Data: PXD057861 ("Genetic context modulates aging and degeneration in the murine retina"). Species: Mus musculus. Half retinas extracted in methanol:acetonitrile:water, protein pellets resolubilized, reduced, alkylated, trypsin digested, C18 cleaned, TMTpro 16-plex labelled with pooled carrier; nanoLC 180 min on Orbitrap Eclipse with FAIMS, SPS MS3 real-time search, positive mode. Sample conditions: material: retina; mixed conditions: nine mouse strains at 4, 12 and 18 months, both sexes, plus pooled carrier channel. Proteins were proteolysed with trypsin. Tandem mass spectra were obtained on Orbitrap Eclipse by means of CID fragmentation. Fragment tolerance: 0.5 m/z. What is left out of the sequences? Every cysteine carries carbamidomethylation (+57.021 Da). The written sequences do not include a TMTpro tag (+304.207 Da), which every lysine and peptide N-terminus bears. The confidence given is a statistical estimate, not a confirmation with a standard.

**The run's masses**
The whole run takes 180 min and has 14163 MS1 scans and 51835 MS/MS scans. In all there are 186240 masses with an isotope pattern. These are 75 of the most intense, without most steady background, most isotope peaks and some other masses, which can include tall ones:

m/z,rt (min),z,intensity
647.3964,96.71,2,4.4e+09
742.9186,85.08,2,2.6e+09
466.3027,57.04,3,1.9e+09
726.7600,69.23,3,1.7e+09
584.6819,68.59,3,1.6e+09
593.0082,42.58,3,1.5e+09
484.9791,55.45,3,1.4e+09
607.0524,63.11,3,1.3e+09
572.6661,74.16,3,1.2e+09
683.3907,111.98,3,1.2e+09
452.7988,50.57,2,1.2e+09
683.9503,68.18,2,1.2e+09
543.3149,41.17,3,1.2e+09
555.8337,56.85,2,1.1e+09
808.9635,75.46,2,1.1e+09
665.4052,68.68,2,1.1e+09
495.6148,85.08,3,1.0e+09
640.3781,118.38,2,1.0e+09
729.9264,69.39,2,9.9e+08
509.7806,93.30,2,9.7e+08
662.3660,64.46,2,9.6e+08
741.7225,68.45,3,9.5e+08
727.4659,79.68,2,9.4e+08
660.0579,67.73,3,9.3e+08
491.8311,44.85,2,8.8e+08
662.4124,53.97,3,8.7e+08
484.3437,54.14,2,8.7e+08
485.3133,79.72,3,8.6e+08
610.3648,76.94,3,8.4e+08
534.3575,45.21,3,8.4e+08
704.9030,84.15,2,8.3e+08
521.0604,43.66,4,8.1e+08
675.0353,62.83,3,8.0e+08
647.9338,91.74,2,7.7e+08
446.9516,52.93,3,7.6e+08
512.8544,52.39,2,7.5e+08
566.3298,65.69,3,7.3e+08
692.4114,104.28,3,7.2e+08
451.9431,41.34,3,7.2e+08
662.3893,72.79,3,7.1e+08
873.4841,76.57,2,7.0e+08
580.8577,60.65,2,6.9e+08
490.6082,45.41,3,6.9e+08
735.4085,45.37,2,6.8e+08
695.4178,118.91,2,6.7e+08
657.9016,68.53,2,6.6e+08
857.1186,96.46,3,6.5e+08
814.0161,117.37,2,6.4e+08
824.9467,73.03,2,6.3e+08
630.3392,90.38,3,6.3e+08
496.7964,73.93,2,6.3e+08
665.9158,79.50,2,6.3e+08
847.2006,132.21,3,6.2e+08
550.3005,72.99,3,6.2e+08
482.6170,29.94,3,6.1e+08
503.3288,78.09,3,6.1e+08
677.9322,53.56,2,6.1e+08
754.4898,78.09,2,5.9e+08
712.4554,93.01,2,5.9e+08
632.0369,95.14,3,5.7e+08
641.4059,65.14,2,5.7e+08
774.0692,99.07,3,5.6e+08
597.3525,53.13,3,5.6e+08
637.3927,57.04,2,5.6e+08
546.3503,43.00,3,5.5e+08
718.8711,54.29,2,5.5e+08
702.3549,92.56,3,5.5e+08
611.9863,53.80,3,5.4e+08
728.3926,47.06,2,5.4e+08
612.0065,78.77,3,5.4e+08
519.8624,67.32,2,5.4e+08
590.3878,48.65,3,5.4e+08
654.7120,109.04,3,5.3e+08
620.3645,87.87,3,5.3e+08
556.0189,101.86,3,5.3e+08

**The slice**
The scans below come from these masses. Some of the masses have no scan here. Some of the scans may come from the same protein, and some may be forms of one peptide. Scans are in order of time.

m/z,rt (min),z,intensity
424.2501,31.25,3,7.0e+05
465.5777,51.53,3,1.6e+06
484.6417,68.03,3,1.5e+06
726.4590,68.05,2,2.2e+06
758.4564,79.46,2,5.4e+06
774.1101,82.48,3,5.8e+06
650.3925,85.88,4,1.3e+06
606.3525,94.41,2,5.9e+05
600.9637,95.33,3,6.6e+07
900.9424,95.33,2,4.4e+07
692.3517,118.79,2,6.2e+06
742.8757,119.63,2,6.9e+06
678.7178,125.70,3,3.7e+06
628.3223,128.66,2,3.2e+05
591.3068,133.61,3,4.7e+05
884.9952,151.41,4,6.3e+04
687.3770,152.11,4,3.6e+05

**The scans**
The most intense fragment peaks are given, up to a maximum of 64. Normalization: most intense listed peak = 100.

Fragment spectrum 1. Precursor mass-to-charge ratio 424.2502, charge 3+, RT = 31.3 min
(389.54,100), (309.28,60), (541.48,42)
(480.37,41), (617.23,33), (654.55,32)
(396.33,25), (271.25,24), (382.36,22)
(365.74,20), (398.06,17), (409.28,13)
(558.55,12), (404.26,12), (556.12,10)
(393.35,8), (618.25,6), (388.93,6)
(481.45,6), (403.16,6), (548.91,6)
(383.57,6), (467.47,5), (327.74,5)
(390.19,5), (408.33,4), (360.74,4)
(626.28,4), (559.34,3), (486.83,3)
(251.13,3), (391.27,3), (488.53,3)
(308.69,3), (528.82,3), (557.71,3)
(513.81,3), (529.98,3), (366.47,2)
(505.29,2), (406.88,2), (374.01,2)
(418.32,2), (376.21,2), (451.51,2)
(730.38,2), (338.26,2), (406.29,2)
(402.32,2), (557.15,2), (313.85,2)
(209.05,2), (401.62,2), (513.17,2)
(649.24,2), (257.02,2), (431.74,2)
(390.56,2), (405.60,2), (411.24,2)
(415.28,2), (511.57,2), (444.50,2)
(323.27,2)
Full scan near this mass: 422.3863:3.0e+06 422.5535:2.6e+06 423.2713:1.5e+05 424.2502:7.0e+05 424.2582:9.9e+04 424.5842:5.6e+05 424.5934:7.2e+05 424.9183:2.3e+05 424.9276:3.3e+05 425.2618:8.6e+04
Suggested sequence: VHIHAAYR - very strong, 99%
Explained peaks:
b2++: 271.25
y5++: 309.28
y2: 338.26
y6++: 365.74
b4++: 396.33
b1: 404.26
y3: 409.28
b6++: 467.47
y4: 480.37
y4 M+1: 481.45
b2: 541.48
b7++: 548.91
y5: 617.23
y5 M+1: 618.25
b3: 654.55
y6: 730.38

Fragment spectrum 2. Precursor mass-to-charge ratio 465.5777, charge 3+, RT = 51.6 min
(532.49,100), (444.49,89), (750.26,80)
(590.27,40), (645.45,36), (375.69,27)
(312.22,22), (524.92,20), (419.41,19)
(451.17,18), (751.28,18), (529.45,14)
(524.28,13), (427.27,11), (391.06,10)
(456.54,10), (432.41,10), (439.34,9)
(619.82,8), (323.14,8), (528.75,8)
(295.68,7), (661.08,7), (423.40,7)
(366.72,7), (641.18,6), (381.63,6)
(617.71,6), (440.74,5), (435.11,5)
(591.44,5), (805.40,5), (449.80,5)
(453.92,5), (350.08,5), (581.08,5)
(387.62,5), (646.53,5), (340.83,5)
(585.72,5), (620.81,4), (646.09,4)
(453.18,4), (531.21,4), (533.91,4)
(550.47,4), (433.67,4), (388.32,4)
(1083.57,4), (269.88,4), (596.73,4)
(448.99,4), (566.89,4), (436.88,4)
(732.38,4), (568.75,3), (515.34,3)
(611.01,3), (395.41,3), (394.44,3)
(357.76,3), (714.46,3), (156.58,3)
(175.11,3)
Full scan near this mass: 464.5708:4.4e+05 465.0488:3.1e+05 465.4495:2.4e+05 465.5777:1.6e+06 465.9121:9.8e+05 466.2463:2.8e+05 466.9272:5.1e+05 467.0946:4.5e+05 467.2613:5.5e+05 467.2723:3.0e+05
Suggested sequence: NLLCYDHR - very strong, 99%
Explained peaks:
y1: 175.11
y4++: 295.68
y2: 312.22
y5++: 375.69
b1: 419.41
y3: 427.27
y6++: 432.41
b2-NH3: 515.34
b2: 532.49
y4: 590.27
y4 M+1: 591.44
b7++: 611.01
b3: 645.45
y5: 750.26
y5 M+1: 751.28
b6: 1083.57

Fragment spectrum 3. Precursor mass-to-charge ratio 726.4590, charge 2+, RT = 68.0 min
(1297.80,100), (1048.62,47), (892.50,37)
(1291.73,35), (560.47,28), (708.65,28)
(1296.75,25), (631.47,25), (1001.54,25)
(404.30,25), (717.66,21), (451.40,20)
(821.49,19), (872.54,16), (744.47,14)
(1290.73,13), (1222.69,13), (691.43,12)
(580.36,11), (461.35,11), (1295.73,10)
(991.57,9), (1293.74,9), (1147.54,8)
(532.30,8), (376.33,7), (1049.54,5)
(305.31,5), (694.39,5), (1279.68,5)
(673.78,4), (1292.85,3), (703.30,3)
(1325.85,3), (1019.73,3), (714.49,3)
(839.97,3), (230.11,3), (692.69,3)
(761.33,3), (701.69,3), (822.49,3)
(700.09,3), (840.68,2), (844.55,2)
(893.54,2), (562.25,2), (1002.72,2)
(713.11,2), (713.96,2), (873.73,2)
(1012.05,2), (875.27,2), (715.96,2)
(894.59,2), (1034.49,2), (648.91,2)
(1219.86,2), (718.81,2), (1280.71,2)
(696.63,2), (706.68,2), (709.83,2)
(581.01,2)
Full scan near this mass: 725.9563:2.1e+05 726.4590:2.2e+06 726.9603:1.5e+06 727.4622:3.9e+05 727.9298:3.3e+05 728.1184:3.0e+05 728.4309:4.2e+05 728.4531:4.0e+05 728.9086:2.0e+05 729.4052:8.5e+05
Suggested sequence: VGVALQEK - very strong, 99%
Explained peaks:
a1: 376.33
b1: 404.30
y1: 451.40
b2: 461.35
a3: 532.30
b3: 560.47
y2-H2O: 562.25
y2: 580.36
b4: 631.47
y3-NH3: 691.43
p-H2O++: 717.66
b5: 744.47
y4: 821.49
y4 M+1: 822.49
a6: 844.55
b6: 872.54
b6 M+1: 873.73
y5: 892.50
y5 M+1: 893.54
y6: 991.57
b7: 1001.54
b7 M+1: 1002.72
y7: 1048.62
y7 M+1: 1049.54

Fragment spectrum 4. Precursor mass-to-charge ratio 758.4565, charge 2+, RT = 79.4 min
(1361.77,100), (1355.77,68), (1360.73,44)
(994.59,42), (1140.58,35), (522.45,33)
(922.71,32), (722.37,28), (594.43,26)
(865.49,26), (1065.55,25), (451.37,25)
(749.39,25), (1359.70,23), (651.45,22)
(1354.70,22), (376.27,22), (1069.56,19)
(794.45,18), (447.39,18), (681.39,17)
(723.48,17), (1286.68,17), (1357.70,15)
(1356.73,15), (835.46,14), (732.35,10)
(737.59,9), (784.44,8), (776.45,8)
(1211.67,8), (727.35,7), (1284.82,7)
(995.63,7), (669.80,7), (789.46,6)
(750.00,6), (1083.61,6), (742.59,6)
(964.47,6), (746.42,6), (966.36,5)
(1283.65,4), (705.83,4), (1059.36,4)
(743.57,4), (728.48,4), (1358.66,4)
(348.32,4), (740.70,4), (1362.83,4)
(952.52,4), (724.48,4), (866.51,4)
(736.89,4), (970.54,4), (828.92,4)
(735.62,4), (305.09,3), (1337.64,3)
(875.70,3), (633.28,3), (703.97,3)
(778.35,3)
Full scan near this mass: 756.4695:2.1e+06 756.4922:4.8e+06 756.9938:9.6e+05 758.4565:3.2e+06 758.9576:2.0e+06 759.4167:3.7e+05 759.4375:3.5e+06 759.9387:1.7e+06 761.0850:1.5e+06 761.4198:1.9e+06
Suggested sequence: QLQDYLK - weak, 50%; AGRAEYLK - very weak, 20%
Explained peaks (best match):
y1: 451.37
y3: 727.35
y3 M+1: 728.48
p-H2O++: 749.39
b4: 789.46
y5: 970.54
b6: 1065.55
y6: 1083.61

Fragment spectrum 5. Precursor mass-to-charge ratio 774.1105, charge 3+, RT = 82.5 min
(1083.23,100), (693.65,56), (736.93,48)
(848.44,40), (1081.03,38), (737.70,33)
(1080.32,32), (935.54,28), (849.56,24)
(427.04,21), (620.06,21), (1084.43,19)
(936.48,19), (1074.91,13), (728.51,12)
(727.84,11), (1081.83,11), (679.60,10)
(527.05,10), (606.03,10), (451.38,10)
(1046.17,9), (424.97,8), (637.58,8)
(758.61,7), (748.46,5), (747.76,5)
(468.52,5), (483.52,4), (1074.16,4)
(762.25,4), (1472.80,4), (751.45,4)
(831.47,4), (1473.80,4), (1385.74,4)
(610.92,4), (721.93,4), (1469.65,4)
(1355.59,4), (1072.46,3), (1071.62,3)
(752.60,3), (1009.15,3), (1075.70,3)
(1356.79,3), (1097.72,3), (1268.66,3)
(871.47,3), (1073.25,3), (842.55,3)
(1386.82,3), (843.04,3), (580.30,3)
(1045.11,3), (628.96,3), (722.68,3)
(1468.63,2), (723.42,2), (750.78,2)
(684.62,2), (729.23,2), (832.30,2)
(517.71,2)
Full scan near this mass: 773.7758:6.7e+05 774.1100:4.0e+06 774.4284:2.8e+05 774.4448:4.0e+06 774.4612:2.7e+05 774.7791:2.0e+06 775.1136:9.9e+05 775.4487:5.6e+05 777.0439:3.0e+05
Suggested sequence: KDISWFSPNGEK - very strong, 99%
Explained peaks:
y5++: 424.97
b2++: 427.04
y1: 451.38
y6++: 468.52
b3++: 483.52
b4++: 527.05
y2: 580.30
b5++: 620.06
y3: 637.58
b6++: 693.65
b7-H2O++: 727.84
b7++: 736.93
y4: 751.45
y5-NH3: 831.47
y5-NH3 M+1: 832.30
b9++: 842.55
y5: 848.44
y5 M+1: 849.56
y6 or b11++: 935.54
y8: 1268.66
y9: 1355.59
b6: 1385.74
b6 M+1: 1386.82
b7: 1472.80
b7 M+1: 1473.80

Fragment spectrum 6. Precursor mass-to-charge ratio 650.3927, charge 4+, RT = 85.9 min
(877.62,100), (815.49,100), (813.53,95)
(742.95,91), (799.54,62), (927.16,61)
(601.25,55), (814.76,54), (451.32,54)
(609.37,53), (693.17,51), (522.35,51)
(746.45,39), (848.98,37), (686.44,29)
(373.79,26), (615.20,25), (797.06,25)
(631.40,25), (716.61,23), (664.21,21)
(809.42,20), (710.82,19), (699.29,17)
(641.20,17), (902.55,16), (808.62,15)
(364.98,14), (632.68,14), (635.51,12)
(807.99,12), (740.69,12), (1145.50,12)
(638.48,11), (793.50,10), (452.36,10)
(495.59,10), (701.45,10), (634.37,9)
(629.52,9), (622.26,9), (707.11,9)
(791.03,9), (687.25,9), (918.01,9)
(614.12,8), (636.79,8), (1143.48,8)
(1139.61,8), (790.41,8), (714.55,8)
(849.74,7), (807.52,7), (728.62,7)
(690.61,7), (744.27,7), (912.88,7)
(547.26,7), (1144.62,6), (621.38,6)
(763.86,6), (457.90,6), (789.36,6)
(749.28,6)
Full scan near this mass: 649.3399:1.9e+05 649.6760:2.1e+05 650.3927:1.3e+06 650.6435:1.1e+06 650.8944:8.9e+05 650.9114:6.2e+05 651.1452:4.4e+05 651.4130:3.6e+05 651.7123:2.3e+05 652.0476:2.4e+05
Suggested sequence: FSDKDGLLIVGVHSAK - very strong, 99%
Explained peaks:
y4++: 373.79
y1: 451.32
y2: 522.35
b5++: 601.25
y3: 609.37
b13+++: 664.21
b7++: 686.44
y11-H2O++: 690.61
b14+++: 693.17
b8++: 742.95
y4: 746.45
b9-H2O++: 790.41
b9++: 799.54
b10++: 848.98
b11++: 877.62
y6: 902.55
b12-H2O++: 918.01
b12++: 927.16

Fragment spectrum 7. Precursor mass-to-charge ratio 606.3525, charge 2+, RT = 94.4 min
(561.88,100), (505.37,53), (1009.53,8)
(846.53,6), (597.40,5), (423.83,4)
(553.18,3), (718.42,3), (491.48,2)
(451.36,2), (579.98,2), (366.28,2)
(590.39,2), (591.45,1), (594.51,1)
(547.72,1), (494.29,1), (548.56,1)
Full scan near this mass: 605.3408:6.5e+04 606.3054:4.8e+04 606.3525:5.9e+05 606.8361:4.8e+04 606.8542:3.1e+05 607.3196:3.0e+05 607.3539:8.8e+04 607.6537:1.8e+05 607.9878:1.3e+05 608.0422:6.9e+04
Suggested sequence: TALQQYLA - strong, 90%
Explained peaks:
y3: 366.28
b3: 590.39
p-H2O++: 597.40
b5: 846.53
b6: 1009.53

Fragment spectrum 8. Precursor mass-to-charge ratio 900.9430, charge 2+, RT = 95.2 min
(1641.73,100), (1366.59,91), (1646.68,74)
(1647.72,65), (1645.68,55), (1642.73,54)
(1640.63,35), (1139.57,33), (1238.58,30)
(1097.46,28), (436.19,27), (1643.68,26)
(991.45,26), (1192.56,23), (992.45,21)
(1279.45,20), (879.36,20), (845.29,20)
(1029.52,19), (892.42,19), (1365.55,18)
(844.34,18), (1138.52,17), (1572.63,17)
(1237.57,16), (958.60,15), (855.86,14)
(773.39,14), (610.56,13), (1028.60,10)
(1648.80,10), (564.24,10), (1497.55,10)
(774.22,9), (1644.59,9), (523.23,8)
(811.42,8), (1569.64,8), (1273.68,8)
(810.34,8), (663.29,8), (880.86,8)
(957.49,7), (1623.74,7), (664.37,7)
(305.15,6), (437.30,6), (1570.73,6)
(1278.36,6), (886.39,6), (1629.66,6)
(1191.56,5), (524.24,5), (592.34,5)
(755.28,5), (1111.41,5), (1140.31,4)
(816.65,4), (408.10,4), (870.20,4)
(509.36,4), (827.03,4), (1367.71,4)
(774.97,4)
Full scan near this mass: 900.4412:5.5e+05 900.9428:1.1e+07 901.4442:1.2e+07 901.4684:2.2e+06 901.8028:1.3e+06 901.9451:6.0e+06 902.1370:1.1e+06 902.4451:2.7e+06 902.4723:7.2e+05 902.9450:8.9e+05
Suggested sequence: MSSYAFFVQTCR - very strong, 99%
Explained peaks:
a1: 408.10
y3 or b1: 436.19
b2: 523.23
y4: 564.24
b3-H2O: 592.34
y5: 663.29
b4-H2O: 755.28
b4: 773.39
y6: 810.34
b5: 844.34
y7: 957.49
b6: 991.45
b6 M+1: 992.45
y8: 1028.60
b7: 1138.52
y9: 1191.56
b8: 1237.57
y11: 1365.55

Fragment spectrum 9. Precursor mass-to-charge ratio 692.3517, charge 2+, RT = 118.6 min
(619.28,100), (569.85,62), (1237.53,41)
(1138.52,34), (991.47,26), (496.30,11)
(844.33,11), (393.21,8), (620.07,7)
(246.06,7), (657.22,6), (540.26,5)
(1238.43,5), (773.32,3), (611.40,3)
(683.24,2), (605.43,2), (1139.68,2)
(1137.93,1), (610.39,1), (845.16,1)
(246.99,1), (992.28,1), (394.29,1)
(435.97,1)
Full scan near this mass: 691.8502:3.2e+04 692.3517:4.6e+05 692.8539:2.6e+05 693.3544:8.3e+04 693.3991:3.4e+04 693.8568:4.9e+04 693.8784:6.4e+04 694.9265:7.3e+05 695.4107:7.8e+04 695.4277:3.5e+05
Relative to scan 8, the neutral mass is about 417.18 Da lighter. The peaks in common include that scan's b4, b5, b6, b7 and b8. Moved by the same mass: scan 8's y5 to 246.06 (y2 here), y6 to 393.21 (y3 here), y7 to 540.26 (y4 here), y8 to 611.40 (y5 here).
Suggested sequence: MSSYAFFVQ - very strong, 99%
Explained peaks:
y2: 246.06
y3: 393.21
y3 M+1: 394.29
y4: 540.26
y5: 611.40
p-H2O++: 683.24
b4: 773.32
b5: 844.33
b5 M+1: 845.16
b6: 991.47
b6 M+1: 992.28
b7: 1138.52
b7 M+1: 1139.68
b8: 1237.53
b8 M+1: 1238.43

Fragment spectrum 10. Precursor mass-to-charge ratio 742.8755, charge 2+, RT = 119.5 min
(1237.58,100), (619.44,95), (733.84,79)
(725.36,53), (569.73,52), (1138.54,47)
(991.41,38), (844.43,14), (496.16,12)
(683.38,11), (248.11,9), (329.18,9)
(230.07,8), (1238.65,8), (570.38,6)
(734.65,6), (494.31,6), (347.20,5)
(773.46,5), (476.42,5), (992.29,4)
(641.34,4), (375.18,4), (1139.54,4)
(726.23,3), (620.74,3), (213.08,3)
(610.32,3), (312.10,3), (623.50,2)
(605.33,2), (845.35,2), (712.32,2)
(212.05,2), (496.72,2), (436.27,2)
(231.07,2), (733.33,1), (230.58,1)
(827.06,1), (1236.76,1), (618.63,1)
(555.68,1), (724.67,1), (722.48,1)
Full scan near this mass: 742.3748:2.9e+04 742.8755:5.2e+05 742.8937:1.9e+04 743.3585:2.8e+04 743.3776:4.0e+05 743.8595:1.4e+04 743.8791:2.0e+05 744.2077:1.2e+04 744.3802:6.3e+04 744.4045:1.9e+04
Against scan 9, the neutral mass is about 101.05 Da heavier. Recurring here: scan 9's b4, b5, b6, b7 and b8. Shifted by that mass: that scan's y2 to 347.20 (y3 here), y3 to 494.31 (y4 here), y4 to 641.34 (y5 here), y5 to 712.32 (y6 here).
Suggested sequence: MSSYAFFVQT - very strong, 99%
Explained peaks:
y2-H2O: 230.07
y2: 248.11
y3-H2O: 329.18
y3: 347.20
b1: 436.27
y4: 494.31
b3: 610.32
y5: 641.34
y6: 712.32
p-H2O++: 733.84
b4: 773.46
b5: 844.43
b5 M+1: 845.35
b6: 991.41
b6 M+1: 992.29
b7: 1138.54
b7 M+1: 1139.54
b8: 1237.58
b8 M+1: 1238.65

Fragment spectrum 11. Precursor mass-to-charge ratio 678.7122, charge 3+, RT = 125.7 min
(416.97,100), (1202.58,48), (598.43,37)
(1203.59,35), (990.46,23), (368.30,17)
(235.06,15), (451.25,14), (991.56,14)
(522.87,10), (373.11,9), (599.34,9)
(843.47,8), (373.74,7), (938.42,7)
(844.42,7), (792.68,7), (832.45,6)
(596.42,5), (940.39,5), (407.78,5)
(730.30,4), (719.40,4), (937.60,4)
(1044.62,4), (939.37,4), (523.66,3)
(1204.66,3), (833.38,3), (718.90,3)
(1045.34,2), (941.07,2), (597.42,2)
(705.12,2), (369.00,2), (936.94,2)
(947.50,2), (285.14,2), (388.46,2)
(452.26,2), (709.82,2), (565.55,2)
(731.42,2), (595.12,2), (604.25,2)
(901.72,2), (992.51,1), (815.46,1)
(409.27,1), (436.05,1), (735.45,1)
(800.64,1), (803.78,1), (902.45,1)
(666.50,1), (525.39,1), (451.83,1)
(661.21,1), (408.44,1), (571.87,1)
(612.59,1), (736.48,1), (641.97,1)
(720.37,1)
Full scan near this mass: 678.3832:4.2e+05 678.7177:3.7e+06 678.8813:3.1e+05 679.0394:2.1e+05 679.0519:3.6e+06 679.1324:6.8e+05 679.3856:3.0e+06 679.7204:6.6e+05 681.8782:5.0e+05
Suggested sequence: MFFLFPDPHFK - very strong, 99%
Explained peaks:
y3++: 368.30
y4++: 416.97
y1: 451.25
y6++: 522.87
y7++: 596.42
y2: 598.43
y2 M+1: 599.34
b9++: 718.90
b3: 730.30
b3 M+1: 731.42
y4: 832.45
y4 M+1: 833.38
b4: 843.47
y5: 947.50
b5: 990.46
b5 M+1: 991.56
y6: 1044.62
b7: 1202.58
b7 M+1: 1203.59

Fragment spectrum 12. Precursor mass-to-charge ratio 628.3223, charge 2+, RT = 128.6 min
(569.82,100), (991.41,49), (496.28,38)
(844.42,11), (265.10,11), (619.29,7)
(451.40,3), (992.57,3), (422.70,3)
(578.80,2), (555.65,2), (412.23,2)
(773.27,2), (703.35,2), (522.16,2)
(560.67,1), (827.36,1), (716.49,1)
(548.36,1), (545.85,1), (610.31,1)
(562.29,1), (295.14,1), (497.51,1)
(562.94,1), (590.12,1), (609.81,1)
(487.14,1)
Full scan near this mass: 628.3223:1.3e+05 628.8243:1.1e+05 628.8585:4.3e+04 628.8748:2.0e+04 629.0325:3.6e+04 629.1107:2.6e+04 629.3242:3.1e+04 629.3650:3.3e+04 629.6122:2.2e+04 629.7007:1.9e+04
Compared with scan 9, this peptide measures about 128.06 Da lighter. Shared peaks include scan 9's b5 and b6. Moved by the same mass: scan 9's y3 to 265.10 (y2 here), y4 to 412.23 (y3 here).
Suggested sequence: MSSYAFFV - very strong, 99%
Explained peaks:
y2: 265.10
y3: 412.23
b3: 610.31
p-H2O++: 619.29
b5: 844.42
b6: 991.41
b6 M+1: 992.57

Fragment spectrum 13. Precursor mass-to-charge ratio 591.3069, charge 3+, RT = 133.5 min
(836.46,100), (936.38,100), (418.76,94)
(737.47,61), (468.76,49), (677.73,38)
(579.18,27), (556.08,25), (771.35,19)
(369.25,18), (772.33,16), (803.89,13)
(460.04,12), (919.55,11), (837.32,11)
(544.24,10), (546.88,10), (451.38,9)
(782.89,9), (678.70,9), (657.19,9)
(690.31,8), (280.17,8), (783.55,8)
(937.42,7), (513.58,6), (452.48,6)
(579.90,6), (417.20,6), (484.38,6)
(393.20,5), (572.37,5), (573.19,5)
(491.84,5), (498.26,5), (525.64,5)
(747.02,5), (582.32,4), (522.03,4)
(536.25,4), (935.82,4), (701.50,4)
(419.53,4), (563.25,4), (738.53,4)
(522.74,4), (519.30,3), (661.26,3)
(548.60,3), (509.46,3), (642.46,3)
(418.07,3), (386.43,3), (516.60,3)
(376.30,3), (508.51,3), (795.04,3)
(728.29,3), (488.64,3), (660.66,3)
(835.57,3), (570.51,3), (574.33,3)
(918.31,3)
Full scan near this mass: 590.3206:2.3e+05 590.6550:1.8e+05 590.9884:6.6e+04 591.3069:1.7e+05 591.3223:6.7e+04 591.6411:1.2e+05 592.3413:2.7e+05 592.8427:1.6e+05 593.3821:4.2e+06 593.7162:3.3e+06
Suggested sequence: no reliable match

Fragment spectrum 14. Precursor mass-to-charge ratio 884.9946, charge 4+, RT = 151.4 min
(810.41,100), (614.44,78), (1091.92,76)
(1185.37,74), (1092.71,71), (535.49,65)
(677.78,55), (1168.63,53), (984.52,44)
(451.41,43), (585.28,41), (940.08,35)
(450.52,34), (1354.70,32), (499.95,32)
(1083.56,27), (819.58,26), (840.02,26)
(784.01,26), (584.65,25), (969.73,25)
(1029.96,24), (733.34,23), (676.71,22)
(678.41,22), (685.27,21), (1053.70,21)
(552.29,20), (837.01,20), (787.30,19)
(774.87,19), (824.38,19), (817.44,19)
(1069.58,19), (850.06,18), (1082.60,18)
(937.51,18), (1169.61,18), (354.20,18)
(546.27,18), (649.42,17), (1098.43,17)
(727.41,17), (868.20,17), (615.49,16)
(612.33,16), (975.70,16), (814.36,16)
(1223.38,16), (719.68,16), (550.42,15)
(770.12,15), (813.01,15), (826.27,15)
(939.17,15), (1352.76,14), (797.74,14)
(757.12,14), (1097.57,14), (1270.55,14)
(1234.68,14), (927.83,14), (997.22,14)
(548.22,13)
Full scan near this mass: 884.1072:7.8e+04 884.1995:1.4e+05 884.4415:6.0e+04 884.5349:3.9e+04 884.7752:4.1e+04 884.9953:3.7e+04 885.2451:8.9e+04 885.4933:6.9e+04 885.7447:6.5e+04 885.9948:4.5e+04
Suggested sequence: IQPQQVAVWPTLVDINSLDSLTEAYK - strong, 90%
Explained peaks:
y1: 451.41
b6++: 499.95
b7++: 535.49
b2: 546.27
y2: 614.44
y3: 685.27
y4: 814.36
b15++: 997.22
b7: 1069.58
y17++: 1091.92
b17++ or y7-H2O: 1097.57
b8: 1168.63
b8 M+1: 1169.61
y18++: 1185.37
y19++: 1234.68
y20++: 1270.55
b9: 1354.70

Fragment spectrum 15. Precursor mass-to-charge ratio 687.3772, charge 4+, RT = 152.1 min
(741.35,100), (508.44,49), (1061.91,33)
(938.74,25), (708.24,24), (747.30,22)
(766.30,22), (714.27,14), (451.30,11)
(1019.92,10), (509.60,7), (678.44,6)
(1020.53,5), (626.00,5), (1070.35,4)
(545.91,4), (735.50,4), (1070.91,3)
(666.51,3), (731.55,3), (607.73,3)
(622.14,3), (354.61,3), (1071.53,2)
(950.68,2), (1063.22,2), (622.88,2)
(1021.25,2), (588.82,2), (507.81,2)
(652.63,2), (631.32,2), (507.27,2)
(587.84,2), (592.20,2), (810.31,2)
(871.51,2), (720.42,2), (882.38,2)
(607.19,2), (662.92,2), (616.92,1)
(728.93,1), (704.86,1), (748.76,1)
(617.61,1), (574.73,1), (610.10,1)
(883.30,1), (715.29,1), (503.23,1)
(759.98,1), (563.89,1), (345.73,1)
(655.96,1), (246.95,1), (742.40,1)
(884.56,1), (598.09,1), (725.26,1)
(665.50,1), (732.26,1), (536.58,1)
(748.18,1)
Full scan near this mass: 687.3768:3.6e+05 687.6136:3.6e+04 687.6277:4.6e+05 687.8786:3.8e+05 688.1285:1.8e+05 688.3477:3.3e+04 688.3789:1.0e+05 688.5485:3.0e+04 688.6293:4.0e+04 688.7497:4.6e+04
Suggested sequence: FGIICMEDLIHEIYTVGK - very strong, 99%
Explained peaks:
y1: 451.30
y2: 508.44
y2 M+1: 509.60
y8++: 626.00
y4: 708.24
b4: 735.50
b13++: 938.74
b14++: 1019.92
b15-H2O++: 1061.91
y15++: 1063.22
b15++: 1070.91

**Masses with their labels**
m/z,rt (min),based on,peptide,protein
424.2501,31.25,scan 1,VHIHAAYR,Bsg
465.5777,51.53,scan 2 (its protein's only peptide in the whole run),NLLCYDHR,Klhl36 (rests on one peptide)
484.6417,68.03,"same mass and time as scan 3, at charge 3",VGVALQEK,Akr1b1
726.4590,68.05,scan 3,VGVALQEK,Akr1b1
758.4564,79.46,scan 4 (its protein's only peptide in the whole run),QLQDYLK (uncertain),"Sft2d3, if the peptide is right (rests on one peptide)"
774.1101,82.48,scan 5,KDISWFSPNGEK,Ncam1
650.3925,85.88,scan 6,FSDKDGLLIVGVHSAK,Nhlrc2
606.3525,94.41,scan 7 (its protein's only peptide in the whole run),TALQQYLA,Armc8 (rests on one peptide)
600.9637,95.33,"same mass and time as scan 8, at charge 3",MSSYAFFVQTCR,Hmgb1 (or a close relative)
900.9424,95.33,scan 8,MSSYAFFVQTCR,Hmgb1 (or a close relative)
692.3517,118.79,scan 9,MSSYAFFVQ,Hmgb1 (or a close relative)
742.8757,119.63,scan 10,MSSYAFFVQT,Hmgb1 (or a close relative)
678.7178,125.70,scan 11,MFFLFPDPHFK,Mettl1
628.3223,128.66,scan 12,MSSYAFFV,Hmgb1 (or a close relative)
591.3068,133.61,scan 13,unknown,-
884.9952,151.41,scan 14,IQPQQVAVWPTLVDINSLDSLTEAYK,Acox1
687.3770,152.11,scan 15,FGIICMEDLIHEIYTVGK,Rpl7

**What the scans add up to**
- Scans 8, 9, 10 and 12: 4 peptides of High mobility group protein B1 (Hmgb1, P63158). These scans cover residues 13-24 of its 215 residues. Each could also come from a close relative.